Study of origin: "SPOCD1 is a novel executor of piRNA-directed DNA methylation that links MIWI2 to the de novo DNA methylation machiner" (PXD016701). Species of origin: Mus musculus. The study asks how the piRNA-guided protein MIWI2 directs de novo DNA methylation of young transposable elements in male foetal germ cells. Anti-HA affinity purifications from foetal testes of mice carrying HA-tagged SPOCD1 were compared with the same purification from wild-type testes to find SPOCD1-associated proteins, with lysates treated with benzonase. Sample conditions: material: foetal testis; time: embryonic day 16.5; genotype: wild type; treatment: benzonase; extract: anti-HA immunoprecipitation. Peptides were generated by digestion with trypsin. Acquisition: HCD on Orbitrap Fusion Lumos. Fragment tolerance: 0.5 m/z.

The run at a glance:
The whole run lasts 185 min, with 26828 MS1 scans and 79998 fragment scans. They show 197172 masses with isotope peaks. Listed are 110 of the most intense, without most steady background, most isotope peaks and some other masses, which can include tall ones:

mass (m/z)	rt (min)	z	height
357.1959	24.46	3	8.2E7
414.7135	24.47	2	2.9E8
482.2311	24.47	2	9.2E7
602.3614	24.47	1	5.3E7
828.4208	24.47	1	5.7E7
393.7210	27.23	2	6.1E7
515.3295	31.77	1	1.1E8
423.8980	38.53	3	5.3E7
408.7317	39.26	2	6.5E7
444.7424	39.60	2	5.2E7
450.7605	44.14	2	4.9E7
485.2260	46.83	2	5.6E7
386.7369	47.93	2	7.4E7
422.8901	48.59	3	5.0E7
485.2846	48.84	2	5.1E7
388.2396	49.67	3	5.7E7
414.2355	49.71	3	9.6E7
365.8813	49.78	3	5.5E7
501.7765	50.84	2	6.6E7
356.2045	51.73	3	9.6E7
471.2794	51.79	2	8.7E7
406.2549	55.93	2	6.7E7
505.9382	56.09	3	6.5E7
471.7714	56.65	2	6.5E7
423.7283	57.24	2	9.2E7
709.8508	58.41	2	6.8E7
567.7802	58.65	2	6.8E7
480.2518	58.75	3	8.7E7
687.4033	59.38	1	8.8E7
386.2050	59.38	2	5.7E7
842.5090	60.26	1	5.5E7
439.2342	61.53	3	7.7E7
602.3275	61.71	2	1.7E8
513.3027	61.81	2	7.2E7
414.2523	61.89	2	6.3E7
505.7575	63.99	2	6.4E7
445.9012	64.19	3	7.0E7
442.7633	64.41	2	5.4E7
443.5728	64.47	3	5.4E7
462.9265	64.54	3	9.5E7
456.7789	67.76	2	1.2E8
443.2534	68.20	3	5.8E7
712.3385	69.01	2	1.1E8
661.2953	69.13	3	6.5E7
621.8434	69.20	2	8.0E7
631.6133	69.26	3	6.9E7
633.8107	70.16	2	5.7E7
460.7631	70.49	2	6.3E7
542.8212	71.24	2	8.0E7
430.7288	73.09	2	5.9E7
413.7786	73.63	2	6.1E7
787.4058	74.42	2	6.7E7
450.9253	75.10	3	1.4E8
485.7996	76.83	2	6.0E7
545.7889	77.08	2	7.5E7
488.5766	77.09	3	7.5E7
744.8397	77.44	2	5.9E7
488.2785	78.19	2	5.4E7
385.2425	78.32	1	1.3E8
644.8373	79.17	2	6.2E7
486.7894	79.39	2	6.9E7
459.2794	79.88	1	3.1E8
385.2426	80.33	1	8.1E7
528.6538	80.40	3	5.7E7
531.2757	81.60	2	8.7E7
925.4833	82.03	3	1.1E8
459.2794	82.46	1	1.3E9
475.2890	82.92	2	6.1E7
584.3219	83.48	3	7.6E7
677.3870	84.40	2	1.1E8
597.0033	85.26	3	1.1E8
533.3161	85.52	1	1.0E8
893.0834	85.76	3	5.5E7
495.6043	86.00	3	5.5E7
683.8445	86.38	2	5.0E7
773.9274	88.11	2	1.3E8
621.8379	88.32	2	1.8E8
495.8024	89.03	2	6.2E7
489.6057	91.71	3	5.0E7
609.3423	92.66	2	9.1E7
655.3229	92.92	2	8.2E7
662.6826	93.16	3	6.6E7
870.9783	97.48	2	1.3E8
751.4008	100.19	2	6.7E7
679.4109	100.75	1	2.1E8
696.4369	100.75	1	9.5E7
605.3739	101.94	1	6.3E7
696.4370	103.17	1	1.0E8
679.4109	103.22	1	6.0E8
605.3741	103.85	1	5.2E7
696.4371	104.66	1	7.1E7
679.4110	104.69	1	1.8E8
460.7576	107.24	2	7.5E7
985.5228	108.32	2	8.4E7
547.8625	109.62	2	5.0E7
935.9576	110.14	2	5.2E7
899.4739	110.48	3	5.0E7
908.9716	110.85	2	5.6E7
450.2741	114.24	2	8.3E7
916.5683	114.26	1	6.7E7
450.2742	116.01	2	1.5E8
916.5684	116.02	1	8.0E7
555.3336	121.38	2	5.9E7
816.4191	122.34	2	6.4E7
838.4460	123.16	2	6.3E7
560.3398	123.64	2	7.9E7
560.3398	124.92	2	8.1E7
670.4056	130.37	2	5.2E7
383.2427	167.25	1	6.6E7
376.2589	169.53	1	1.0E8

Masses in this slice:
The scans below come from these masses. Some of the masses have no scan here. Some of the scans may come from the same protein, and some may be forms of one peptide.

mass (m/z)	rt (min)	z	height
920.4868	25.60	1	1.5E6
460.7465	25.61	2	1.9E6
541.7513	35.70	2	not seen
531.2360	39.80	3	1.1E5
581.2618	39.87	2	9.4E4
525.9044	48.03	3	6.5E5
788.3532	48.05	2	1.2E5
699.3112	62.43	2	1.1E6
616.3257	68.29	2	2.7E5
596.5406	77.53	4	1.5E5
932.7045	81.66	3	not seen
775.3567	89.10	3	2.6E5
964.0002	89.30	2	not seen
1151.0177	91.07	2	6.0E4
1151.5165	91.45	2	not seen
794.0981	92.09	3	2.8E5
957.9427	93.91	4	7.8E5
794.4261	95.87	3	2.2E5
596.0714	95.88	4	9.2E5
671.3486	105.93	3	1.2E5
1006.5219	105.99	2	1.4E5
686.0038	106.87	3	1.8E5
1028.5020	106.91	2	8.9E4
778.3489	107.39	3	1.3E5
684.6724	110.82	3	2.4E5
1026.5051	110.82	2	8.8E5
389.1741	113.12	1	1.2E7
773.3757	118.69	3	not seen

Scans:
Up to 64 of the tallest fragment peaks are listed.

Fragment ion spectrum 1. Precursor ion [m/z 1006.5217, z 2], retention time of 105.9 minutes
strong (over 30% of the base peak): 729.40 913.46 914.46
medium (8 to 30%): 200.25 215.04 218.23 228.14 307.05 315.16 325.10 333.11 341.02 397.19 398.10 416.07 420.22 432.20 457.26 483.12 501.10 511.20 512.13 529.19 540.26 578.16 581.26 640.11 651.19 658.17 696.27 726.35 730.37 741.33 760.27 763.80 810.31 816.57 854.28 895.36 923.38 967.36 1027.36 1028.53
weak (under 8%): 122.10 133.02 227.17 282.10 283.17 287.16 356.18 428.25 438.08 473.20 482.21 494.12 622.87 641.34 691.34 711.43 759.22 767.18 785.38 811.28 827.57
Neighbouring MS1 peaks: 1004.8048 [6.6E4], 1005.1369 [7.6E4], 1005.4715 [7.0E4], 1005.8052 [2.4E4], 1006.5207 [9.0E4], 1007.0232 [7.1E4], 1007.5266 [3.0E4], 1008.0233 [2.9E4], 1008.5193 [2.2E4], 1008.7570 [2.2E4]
What each peak is:
218.23: y2
287.16: a3
315.16: b3
333.11: y3
416.07: b4
432.20: y4
457.26: y9 2+
501.10: a5
511.20: b5-H2O
529.19: b5
640.11: b6-H2O
658.17: b6
711.43: y7-H2O
729.40: y7
730.37: y7 isotope
741.33: b7-H2O
759.22: b7
816.57: y8
854.28: b8-H2O
895.36: y9-H2O
913.46: y9
914.46: y9 isotope
967.36: b9-H2O
1027.36: y10
1028.53: y10 isotope
Likeliest peptide: GPC(cam)TLETLINPSPSIVDAK [very strong]

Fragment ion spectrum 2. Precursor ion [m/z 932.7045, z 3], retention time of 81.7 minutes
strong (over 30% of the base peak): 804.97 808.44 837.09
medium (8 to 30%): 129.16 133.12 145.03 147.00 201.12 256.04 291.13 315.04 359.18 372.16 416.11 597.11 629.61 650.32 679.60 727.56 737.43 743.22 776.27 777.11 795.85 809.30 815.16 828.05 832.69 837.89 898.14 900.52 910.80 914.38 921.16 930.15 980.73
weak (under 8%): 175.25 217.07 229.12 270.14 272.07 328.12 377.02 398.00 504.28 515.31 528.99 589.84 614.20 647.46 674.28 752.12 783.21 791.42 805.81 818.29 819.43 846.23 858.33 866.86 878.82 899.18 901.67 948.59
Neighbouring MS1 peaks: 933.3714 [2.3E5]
What each peak is:
145.03: b2
175.25: y1
256.04: b3-H2O
372.16: y6 2+
416.11: b4-H2O
650.32: b6
743.22: y6
808.44: y14 2+
828.05: y15-H2O 2+
837.09: y15 2+
858.33: y7
930.15: y16 2+
980.73: y17 2+
Likeliest peptide: GSEC(cam)SEWTWGPC(cam)TPSSKDC(cam)GM(ox)GFR isolated at M+1 [strong]

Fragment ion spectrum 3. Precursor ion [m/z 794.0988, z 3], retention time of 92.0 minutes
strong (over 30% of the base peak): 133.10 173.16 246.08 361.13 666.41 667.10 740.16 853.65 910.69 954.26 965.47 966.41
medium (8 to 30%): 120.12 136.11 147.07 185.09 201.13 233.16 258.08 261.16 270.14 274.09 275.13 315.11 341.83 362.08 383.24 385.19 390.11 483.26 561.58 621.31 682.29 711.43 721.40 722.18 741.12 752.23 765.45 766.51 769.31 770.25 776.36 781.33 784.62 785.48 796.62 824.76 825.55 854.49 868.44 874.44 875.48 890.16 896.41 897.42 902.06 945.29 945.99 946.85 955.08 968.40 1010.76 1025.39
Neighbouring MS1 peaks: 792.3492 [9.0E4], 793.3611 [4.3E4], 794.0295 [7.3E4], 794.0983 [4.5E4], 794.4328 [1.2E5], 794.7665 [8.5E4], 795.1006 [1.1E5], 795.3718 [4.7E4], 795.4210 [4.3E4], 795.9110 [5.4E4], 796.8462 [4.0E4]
What each peak is:
120.12: F immonium
147.07: y1
173.16: a2
201.13: b2
361.13: b3
362.08: b3 isotope
483.26: y4-H2O
666.41: y11 2+
711.43: y6
740.16: y12 2+
796.62: y13 2+
853.65: y15 2+
910.69: y16 2+
954.26: y17 2+
1010.76: y18 2+
Likeliest peptide: SLC(cam)LSNGGIFPETHRPLLLQK [very strong]

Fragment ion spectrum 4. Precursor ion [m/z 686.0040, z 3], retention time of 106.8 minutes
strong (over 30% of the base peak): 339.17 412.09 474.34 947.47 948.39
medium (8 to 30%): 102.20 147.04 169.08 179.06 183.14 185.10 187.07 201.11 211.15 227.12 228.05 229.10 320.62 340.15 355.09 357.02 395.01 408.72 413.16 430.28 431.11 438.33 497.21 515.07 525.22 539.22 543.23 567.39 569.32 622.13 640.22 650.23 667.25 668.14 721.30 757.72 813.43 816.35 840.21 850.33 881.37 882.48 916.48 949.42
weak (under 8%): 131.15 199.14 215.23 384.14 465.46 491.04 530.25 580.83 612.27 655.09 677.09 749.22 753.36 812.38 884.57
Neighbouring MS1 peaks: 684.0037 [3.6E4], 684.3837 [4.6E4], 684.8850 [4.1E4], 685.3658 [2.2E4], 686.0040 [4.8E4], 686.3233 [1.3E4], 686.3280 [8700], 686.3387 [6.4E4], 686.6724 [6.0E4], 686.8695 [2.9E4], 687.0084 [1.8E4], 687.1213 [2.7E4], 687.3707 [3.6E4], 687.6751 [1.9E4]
What each peak is:
169.08: b2-H2O
187.07: b2
355.09: b4-H2O
412.09: b5-H2O
413.16: b5-H2O isotope
430.28: b5
474.34: y7 2+
525.22: b6-H2O
543.23: b6
612.27: a7
640.22: b7
721.30: y5
753.36: b8
850.33: y6
881.37: b9
882.48: b9 isotope
947.47: y7
948.39: y7 isotope
Likeliest peptide: EGEGGLPLQVEPEW(kyn)RNEL [strong]

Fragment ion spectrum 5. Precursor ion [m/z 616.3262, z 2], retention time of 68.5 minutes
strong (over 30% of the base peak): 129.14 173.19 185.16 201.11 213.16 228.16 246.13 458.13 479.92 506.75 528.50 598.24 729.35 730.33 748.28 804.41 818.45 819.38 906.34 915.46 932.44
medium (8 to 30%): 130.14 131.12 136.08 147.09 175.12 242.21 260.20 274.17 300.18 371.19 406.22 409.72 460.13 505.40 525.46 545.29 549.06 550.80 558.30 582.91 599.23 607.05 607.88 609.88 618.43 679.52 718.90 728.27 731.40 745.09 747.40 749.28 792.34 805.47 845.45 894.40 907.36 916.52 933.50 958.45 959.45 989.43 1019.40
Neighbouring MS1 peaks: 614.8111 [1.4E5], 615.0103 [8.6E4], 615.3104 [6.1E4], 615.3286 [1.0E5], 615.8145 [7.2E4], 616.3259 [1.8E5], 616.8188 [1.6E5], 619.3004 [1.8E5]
What each peak is:
175.12: y1
185.16: a2
213.16: b2
228.16: y2-H2O
246.13: y2
460.13: y4
748.28: y7
749.28: y7 isotope
819.38: y8
906.34: y9
907.36: y9 isotope
958.45: a10
1019.40: y10
Likeliest peptide: VLLSAGC(cam)AVDAR [very strong]

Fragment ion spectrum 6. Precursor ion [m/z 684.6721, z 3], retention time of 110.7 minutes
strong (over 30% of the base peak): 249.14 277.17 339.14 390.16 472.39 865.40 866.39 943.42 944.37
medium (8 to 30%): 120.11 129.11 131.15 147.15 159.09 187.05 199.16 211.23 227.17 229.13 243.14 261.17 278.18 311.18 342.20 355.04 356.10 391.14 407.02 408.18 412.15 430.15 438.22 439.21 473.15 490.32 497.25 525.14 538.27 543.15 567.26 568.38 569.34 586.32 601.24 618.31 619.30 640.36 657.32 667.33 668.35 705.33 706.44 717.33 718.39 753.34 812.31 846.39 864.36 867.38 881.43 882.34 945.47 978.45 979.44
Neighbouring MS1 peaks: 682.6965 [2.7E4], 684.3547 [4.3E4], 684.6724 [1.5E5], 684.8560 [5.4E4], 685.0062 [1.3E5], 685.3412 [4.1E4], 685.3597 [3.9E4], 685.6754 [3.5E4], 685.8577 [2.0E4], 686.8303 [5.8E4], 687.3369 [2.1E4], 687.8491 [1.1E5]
Compared with scan 4, the neutral mass is about 4.00 Da lighter. Shared peaks include scan 4's b2, b5, b6, b7, b8 and b9. Shifted by that mass, divided by the ion's charge: that scan's y5 to 717.33, y6 to 846.39, y7 to 943.42, y7 2+ to 472.39.
What each peak is:
159.09: W immonium
187.05: b2
243.14: y2-H2O
261.17: y2
355.04: b4-H2O
412.15: b5-H2O
430.15: b5
472.39: y7 2+
525.14: b6-H2O
543.15: b6
586.32: y9 2+
640.36: b7
717.33: y5
718.39: y5 isotope
753.34: b8
846.39: y6
881.43: b9
882.34: b9 isotope
943.42: y7
944.37: y7 isotope
Likeliest peptide: EGEGGLPLQVEPEWRNEL [very strong]

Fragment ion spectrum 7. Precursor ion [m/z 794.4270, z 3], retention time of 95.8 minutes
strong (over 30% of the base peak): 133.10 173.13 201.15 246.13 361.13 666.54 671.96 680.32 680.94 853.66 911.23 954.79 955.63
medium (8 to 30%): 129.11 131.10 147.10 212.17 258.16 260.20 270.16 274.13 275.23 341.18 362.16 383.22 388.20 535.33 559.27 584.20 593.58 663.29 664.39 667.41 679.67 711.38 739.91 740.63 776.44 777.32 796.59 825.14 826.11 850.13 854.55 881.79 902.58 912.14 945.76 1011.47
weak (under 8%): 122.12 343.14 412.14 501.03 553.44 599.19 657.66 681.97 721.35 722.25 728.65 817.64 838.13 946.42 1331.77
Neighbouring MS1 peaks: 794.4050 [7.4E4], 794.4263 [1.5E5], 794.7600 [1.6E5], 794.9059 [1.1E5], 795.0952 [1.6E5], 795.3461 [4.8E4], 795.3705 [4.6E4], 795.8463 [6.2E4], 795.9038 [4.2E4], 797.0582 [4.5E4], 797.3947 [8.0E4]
Against scan 3, the neutral mass is about 0.98 Da heavier. The peaks in common include that scan's b2, b3, y1, y6, y11 2+, y12 2+, y13 2+ and y15 2+.
What each peak is:
129.11: y1-H2O
147.10: y1
173.13: a2
201.15: b2
258.16: y2-NH3
343.14: b3-H2O
361.13: b3
362.16: b3 isotope
388.20: y3
553.44: y9 2+
666.54: y11 2+
680.32: b13-H2O 2+
711.38: y6
739.91: y12 2+
796.59: y13 2+
825.14: y14 2+
853.66: y15 2+
911.23: y16 2+
954.79: y17 2+
1011.47: y18 2+
1331.77: y11
Likeliest peptide: SLC(cam)LSN(deam)GGIFPETHRPLLLQK [strong]

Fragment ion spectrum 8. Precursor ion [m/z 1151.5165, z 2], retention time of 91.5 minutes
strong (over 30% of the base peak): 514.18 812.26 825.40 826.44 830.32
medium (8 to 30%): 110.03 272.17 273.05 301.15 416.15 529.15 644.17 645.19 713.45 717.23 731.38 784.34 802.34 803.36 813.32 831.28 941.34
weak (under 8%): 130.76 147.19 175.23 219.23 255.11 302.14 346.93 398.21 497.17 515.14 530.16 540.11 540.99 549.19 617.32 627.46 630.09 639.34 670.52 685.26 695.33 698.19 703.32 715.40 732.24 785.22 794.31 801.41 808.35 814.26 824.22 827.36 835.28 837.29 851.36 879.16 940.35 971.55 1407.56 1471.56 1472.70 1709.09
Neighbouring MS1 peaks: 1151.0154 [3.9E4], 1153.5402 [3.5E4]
What each peak is:
175.23: y1
255.11: y2-NH3
272.17: y2
273.05: a2
301.15: b2
398.21: b3-H2O
416.15: b3
497.17: y4-NH3
514.18: y4
515.14: y4 isotope
529.15: b4
644.17: b5
645.19: b5 isotope
703.32: a6
713.45: b6-H2O
731.38: b6
732.24: b6 isotope
802.34: a7
808.35: y7-NH3
812.26: b7-H2O
813.32: b7-H2O isotope
825.40: y7
826.44: y7 isotope
830.32: b7
831.28: b7 isotope
940.35: y8
1471.56: y12
Likeliest peptide: HYDLDSVPM(ox)TWDPVDQNPR isolated at M+1 [very strong]

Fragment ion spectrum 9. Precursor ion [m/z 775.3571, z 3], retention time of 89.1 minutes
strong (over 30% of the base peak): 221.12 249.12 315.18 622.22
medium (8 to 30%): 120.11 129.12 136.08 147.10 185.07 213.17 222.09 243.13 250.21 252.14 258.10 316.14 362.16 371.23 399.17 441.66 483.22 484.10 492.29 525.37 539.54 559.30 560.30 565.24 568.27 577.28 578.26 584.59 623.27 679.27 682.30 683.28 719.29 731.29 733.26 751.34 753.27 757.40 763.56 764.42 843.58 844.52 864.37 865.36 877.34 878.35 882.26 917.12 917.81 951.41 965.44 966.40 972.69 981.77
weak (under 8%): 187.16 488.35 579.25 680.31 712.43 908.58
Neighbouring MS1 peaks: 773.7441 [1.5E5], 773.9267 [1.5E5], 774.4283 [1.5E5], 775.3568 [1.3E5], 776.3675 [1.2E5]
What each peak is:
120.11: F immonium
129.12: y1-H2O
136.08: Y immonium
147.10: y1
221.12: a2
249.12: b2
315.18: y3
362.16: b3
559.30: y5
560.30: y5 isotope
578.26: y11 2+
719.29: y6
763.56: y14 2+
843.58: y15 2+
877.34: y8
878.35: y8 isotope
917.12: y16 2+
Likeliest peptide: TFLEFC(cam)KENGGYTGC(cam)PFPAK isolated at M+1 [very strong]

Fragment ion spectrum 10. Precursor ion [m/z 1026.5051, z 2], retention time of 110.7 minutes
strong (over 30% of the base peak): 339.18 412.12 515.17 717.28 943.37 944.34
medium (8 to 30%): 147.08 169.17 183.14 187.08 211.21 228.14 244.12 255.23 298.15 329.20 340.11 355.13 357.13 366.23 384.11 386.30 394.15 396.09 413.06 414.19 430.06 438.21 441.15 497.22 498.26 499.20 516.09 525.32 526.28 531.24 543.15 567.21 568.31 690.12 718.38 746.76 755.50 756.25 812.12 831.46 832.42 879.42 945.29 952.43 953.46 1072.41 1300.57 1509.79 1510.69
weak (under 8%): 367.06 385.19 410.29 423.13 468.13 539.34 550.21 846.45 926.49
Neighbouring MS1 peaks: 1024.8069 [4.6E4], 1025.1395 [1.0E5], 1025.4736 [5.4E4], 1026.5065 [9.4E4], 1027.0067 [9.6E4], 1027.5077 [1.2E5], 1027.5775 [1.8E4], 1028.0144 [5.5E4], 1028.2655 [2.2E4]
Same neutral mass as scan 6, in a different charge state and at about the same time. Shared peaks include that scan's b2, b5, b6, y5, y6 and y7.
What each peak is:
169.17: b2-H2O
187.08: b2
298.15: b3-H2O
355.13: b4-H2O
357.13: y3-H2O
412.12: b5-H2O
413.06: b5-H2O isotope
430.06: b5
515.17: a6
525.32: b6-H2O
526.28: b6-H2O isotope
531.24: y4
543.15: b6
717.28: y5
718.38: y5 isotope
755.50: y12 2+
812.12: y13 2+
846.45: y6
926.49: y7-NH3
943.37: y7
944.34: y7 isotope
1072.41: y8
1509.79: y12
1510.69: y12 isotope
Likeliest peptide: EGEGGLPLQVEPEWRNEL [strong]

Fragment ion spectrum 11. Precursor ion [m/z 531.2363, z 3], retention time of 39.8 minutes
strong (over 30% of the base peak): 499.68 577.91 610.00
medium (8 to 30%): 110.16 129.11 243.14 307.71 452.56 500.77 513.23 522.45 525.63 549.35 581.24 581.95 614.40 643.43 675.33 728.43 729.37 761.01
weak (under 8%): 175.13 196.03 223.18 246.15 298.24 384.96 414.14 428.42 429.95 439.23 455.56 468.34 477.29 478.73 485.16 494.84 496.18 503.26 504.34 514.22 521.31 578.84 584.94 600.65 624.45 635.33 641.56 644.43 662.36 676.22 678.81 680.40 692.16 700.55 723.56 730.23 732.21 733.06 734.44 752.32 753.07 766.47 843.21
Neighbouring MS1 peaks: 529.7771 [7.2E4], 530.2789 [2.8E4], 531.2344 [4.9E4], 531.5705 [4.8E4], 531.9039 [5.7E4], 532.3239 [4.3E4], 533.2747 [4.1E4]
What each peak is:
129.11: b2
175.13: y1
243.14: b3
307.71: y5 2+
414.14: b5-NH3
428.42: y3
429.95: y7 2+
503.26: y8 2+
513.23: b6-NH3
514.22: b6-NH3 isotope
525.63: precursor-H2O 3+
581.24: y10 2+
610.00: y11 2+
614.40: y5
675.33: y12 2+
734.44: b8
761.01: y14 2+
Likeliest peptide: AGNMGVGM(ox)EDGERPR [very strong]

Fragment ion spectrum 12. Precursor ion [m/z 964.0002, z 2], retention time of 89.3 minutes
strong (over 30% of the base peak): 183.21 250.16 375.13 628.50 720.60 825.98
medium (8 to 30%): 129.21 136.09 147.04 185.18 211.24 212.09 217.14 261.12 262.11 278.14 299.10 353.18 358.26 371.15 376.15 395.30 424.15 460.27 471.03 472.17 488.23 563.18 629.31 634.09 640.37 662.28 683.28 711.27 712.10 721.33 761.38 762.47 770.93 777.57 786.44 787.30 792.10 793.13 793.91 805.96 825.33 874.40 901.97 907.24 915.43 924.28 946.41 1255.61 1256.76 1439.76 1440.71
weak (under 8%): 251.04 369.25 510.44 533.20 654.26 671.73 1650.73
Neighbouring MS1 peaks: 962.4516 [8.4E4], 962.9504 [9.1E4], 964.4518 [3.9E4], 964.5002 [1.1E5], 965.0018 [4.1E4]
What each peak is:
136.09: Y immonium
250.16: a2
261.12: b2-NH3
278.14: b2
353.18: y3-H2O
358.26: b3-NH3
371.15: y3
375.13: b3
376.15: b3 isotope
460.27: a4
472.17: y4
488.23: b4
628.50: y13 2+
654.26: b6-H2O
671.73: y14 2+
720.60: y15 2+
786.44: y8
787.30: y8 isotope
825.33: y17 2+
907.24: y18 2+
915.43: y9
1255.61: y13 or b13
1439.76: y15
1440.71: y15 isotope
Likeliest peptide: NYPLPSPAATEGGSLTPVR [very strong]

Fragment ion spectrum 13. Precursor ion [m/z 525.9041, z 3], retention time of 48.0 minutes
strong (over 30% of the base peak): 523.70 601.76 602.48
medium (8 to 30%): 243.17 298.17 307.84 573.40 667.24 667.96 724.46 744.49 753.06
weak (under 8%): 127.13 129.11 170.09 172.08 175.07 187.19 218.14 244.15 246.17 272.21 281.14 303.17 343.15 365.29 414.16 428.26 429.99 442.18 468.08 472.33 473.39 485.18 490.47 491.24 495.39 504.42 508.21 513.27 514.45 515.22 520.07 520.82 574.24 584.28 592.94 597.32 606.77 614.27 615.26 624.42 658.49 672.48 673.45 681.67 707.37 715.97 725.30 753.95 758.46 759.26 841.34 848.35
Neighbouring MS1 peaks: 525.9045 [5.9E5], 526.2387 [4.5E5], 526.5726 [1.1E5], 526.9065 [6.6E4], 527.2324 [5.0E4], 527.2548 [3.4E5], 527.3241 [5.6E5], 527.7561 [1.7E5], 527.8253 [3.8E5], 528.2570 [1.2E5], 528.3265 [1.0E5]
Relative to scan 11, the neutral mass is about 16.00 Da lighter. Recurring here: that scan's b2, b3, y1, y3, y5 and y5 2+. Shifted by that mass, divided by the ion's charge: scan 11's y8 2+ to 495.39, y10 2+ to 573.40, y11 2+ to 601.76, y12 2+ to 667.24, y14 2+ to 753.06.
What each peak is:
129.11: b2
175.07: y1
243.17: b3
272.21: y2
307.84: y5 2+
428.26: y3
495.39: y8 2+
523.70: y9 2+
573.40: y10 2+
601.76: y11 2+
614.27: y5
615.26: y5 isotope
667.24: y12 2+
724.46: y13 2+
753.06: y14 2+
Likeliest peptide: AGNMGVGMEDGERPR [very strong]

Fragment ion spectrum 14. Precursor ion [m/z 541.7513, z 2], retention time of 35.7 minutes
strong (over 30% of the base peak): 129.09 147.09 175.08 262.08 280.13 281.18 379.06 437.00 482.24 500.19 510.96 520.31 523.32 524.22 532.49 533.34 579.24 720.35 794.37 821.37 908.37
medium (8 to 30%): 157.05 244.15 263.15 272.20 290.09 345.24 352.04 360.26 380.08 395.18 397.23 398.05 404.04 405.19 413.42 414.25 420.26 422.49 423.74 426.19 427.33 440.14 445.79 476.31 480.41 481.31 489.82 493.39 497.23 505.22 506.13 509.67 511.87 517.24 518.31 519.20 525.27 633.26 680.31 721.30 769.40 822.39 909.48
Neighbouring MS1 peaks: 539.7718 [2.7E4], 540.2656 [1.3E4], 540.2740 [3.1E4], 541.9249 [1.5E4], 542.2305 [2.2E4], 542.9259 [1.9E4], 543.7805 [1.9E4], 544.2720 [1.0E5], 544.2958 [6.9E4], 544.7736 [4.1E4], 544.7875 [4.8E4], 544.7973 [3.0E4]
What each peak is:
147.09: a2
157.05: b2-H2O or y1-H2O
175.08: y1 or b2
244.15: b3-H2O
262.08: b3
405.19: y3
518.31: y4
532.49: precursor-H2O 2+
633.26: y5
720.35: y6
721.30: y6 isotope
821.37: y7
822.39: y7 isotope
908.37: y8
909.48: y8 isotope
Likeliest peptide: SSSTSDITER [very strong]

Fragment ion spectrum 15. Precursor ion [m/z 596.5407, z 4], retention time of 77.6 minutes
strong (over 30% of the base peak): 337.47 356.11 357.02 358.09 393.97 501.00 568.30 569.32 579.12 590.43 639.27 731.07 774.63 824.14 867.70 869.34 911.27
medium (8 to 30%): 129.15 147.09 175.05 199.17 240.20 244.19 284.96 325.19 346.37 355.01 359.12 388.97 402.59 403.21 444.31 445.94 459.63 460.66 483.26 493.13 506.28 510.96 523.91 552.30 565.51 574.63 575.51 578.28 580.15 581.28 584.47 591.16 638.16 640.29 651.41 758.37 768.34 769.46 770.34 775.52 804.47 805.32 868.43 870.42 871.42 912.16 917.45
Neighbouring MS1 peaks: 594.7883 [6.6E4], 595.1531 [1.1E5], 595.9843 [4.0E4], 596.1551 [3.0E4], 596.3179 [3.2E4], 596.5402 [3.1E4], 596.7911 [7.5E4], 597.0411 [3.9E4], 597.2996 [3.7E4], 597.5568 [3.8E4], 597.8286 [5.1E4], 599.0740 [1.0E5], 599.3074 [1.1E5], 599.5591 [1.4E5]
What each peak is:
175.05: y1
240.20: b3-H2O
444.31: y3
523.91: y8 2+
731.07: y12 2+
774.63: y13 2+
824.14: y14 2+
867.70: y15 2+
911.27: y16 2+
917.45: y7
Likeliest peptide: GSISSMSSVSSVLDEKDDDRIR [very strong]

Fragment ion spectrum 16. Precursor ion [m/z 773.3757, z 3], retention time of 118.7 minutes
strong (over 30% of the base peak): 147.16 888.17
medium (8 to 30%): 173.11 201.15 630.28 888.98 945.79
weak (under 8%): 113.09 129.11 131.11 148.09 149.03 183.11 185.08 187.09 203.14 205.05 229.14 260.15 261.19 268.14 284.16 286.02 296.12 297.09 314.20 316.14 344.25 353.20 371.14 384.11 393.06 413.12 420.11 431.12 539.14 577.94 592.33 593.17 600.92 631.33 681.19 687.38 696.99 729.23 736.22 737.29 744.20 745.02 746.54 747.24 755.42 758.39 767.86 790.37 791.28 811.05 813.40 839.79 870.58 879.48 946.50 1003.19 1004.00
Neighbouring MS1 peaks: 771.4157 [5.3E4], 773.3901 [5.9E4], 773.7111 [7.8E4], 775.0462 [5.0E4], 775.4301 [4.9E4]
What each peak is:
129.11: y1-H2O
147.16: y1
173.11: a2
183.11: b2-H2O
201.15: b2
260.15: y2
296.12: b3-H2O
314.20: b3
420.11: y3
630.28: y5
631.33: y5 isotope
696.99: y11 2+
746.54: y12 2+
790.37: y6
791.28: y6 isotope
811.05: y13 2+
888.17: y15 2+
945.79: y16 2+
1003.19: y17 2+
Likeliest peptide: (ac)-ASLDDPGEVREGFLC(cam)PLC(cam)LK [very strong]

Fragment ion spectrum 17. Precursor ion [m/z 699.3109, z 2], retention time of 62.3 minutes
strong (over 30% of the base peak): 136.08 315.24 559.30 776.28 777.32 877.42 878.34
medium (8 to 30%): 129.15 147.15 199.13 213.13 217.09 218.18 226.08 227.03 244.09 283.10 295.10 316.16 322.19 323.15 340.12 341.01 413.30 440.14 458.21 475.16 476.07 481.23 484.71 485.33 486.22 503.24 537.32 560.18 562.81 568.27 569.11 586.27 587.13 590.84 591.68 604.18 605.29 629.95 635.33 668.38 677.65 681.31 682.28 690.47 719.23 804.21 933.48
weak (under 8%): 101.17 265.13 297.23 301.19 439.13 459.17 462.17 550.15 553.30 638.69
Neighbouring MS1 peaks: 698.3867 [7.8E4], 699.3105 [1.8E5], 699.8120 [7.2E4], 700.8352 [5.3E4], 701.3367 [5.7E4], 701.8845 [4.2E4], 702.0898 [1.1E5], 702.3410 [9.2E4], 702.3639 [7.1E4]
What each peak is:
129.15: y1-H2O
136.08: Y immonium
147.15: y1
218.18: y2
226.08: b2-H2O
244.09: b2
283.10: b3-H2O
297.23: y3-H2O
301.19: b3
315.24: y3
340.12: b4-H2O
439.13: y8 2+
462.17: y4
503.24: b5-H2O
559.30: y5
560.18: y5 isotope
604.18: b6-H2O
690.47: precursor-H2O 2+
719.23: y6
776.28: y7
777.32: y7 isotope
877.42: y8
878.34: y8 isotope
Likeliest peptide: ENGGYTGC(cam)PFPAK [very strong]

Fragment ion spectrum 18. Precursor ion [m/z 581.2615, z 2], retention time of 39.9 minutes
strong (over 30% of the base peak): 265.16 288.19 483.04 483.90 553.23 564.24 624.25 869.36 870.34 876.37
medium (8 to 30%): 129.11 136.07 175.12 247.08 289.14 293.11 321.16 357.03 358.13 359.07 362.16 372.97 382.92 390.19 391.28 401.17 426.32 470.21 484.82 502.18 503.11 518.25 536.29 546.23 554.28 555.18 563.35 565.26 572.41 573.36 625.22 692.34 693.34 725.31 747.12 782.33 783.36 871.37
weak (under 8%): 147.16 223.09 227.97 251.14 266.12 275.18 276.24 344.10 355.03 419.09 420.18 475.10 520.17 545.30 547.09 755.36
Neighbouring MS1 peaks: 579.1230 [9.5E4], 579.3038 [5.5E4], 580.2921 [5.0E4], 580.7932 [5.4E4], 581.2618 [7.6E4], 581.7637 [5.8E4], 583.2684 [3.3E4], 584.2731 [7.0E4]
What each peak is:
136.07: Y immonium
175.12: y1
265.16: a2
275.18: b2-H2O
293.11: b2
362.16: b3-H2O
390.19: y3
391.28: y3 isotope
419.09: b4-H2O
520.17: b5-H2O
553.23: y4
572.41: precursor-H2O 2+
624.25: y5
625.22: y5 isotope
725.31: y6
782.33: y7
783.36: y7 isotope
869.36: y8
870.34: y8 isotope
Likeliest peptide: EYSGTAYSQR [very strong]

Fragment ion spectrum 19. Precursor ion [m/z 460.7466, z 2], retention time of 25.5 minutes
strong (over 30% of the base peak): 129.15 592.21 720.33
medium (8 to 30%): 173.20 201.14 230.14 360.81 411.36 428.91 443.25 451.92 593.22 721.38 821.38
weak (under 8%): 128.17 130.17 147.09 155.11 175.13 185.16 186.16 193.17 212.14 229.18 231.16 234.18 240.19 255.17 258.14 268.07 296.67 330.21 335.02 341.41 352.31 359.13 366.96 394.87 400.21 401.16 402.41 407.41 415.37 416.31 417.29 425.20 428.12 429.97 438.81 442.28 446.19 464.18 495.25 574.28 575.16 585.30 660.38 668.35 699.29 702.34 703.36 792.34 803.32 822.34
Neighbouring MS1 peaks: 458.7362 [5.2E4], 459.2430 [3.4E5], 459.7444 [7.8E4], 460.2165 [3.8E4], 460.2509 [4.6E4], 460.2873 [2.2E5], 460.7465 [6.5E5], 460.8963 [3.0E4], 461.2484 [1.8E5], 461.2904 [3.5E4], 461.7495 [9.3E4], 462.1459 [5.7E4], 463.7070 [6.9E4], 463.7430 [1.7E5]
What each peak is:
129.15: y1-H2O
147.09: y1
173.20: a2
201.14: b2
234.18: y2
360.81: y6 2+
411.36: y7 2+
451.92: precursor-H2O 2+
495.25: y4
574.28: y5-H2O
592.21: y5
593.22: y5 isotope
702.34: y6-H2O
720.33: y6
721.38: y6 isotope
821.38: y7
822.34: y7 isotope
Likeliest peptide: VTKPC(cam)TSK [very strong]

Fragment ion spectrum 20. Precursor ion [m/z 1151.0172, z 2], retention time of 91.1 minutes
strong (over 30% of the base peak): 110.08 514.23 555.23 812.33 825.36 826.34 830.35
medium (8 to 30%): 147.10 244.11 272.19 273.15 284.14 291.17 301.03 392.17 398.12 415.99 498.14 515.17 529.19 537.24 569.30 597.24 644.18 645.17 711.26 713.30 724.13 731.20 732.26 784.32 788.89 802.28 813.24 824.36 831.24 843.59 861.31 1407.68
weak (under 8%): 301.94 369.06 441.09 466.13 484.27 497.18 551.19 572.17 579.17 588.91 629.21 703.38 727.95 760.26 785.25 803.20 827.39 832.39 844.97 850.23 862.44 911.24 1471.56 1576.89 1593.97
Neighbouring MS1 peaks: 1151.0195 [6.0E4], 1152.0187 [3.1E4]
What each peak is:
272.19: y2
273.15: a2
301.03: b2
369.06: y3-NH3
398.12: b3-H2O
415.99: b3
497.18: y4-NH3
514.23: y4
515.17: y4 isotope
529.19: b4
629.21: y5
644.18: b5
645.17: b5 isotope
703.38: a6
711.26: y6-NH3
713.30: b6-H2O
731.20: b6
732.26: b6 isotope
802.28: a7
812.33: b7-H2O
813.24: b7-H2O isotope
825.36: y7
826.34: y7 isotope
830.35: b7
831.24: b7 isotope
1471.56: y12
Likeliest peptide: HYDLDSVPM(ox)TWDPVDQNPR [very strong]

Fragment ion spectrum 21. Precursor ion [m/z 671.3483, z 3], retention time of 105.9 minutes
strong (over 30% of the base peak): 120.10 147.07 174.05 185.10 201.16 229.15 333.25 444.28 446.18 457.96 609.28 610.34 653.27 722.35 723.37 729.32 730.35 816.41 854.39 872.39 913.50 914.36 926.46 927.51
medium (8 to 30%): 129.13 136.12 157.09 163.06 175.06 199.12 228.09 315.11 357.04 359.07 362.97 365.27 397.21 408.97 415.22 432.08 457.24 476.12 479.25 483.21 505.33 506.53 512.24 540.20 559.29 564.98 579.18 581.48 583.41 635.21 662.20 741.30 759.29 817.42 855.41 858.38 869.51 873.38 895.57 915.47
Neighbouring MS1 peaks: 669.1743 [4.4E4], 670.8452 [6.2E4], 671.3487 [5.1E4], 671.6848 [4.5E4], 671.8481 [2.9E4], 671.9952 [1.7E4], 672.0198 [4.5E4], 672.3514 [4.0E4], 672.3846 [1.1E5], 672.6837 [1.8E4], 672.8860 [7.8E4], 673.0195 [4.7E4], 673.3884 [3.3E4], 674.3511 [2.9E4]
The same neutral mass as scan 1, at another charge and at about the same time. Recurring here: scan 1's b3, b7, y3, y4, y7, y8, y9 and y9 2+.
What each peak is:
147.07: y1
315.11: b3
333.25: y3
365.27: y7 2+
415.22: y4-NH3
432.08: y4
457.24: y9 2+
729.32: y7
730.35: y7 isotope
741.30: b7-H2O
759.29: b7
816.41: y8
817.42: y8 isotope
854.39: b8-H2O
855.41: b8-H2O isotope
872.39: b8
873.38: b8 isotope
913.50: y9
914.36: y9 isotope
Likeliest peptide: GPC(cam)TLETLINPSPSIVDAK [very strong]

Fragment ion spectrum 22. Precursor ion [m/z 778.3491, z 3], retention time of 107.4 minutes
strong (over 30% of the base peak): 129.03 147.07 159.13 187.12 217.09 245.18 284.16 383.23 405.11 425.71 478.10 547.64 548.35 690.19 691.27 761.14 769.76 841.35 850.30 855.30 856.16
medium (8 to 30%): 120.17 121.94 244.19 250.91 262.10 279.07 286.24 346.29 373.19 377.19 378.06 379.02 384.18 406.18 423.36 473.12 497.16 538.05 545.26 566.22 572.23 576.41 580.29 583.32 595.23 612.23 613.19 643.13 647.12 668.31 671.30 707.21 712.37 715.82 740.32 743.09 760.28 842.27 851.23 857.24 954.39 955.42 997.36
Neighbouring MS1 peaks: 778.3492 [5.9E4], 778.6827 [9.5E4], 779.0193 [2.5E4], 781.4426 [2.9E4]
What each peak is:
120.17: F immonium
129.03: y1-H2O
147.07: y1
187.12: b2
286.24: b3
383.23: b4
425.71: y7 2+
478.10: y4
668.31: b6
690.19: y6
691.27: y6 isotope
850.30: y7
851.23: y7 isotope
997.36: y8
Likeliest peptide: SVVPWVNDQDVPFC(cam)PDC(cam)GNK [very strong]

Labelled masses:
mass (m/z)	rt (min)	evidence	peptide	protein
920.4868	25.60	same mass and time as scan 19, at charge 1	VTKPC(cam)TSK	Mdk
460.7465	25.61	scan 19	VTKPC(cam)TSK	Mdk
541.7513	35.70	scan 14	SSSTSDITER	Ralgapa2
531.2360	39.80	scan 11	AGNMGVGM(ox)EDGERPR	Prrc2a
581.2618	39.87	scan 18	EYSGTAYSQR	Caprin2
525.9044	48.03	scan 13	AGNMGVGMEDGERPR	Prrc2a
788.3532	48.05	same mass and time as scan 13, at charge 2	AGNMGVGMEDGERPR	Prrc2a
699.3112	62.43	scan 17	ENGGYTGC(cam)PFPAK	Mov10
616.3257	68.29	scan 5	VLLSAGC(cam)AVDAR	Mib2
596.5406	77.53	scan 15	GSISSMSSVSSVLDEKDDDRIR	Rbsn
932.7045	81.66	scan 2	GSEC(cam)SEWTWGPC(cam)TPSSKDC(cam)GM(ox)GFR isolated at M+1	Mdk
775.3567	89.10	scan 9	TFLEFC(cam)KENGGYTGC(cam)PFPAK isolated at M+1	Mov10
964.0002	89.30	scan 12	NYPLPSPAATEGGSLTPVR	Rptor
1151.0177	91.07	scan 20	HYDLDSVPM(ox)TWDPVDQNPR	Mov10
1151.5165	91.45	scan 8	HYDLDSVPM(ox)TWDPVDQNPR isolated at M+1	Mov10
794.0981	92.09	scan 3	SLC(cam)LSNGGIFPETHRPLLLQK	Mest
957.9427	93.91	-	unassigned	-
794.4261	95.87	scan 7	SLC(cam)LSN(deam)GGIFPETHRPLLLQK	Mest
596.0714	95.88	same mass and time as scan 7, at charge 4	SLC(cam)LSN(deam)GGIFPETHRPLLLQK	Mest
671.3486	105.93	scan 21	GPC(cam)TLETLINPSPSIVDAK	Ralgapa2
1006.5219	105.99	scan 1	GPC(cam)TLETLINPSPSIVDAK	Ralgapa2
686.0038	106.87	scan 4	EGEGGLPLQVEPEW(kyn)RNEL	Mov10
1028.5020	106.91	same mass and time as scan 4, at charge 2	EGEGGLPLQVEPEW(kyn)RNEL	Mov10
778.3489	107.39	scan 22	SVVPWVNDQDVPFC(cam)PDC(cam)GNK	Rbsn
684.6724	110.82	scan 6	EGEGGLPLQVEPEWRNEL	Mov10
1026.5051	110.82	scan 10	EGEGGLPLQVEPEWRNEL	Mov10
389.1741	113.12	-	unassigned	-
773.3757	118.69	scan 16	(ac)-ASLDDPGEVREGFLC(cam)PLC(cam)LK	Rbsn

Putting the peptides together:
- Scans 1, 14 and 21: 2 peptides of Ral GTPase-activating protein subunit alpha-2 (Ralgapa2, A3KGS3). These scans cover residues 167-185 and 763-772 of its 1872 residues.
- Scans 2 and 19: 2 peptides of Midkine (Mdk, P12025). These scans cover residues 31-54 and 119-126 of its 140 residues.
- Scans 4, 6, 8, 9, 10, 17 and 20: 4 peptides of Putative helicase MOV-10 (Mov10, P23249). These scans cover residues 358-376, 934-953 and 987-1004 of its 1004 residues.
- Scans 15, 16 and 22: 3 peptides of Rabenosyn-5 (Rbsn, Q80Y56). These scans cover residues 2-21, 149-168 and 228-249 of its 783 residues.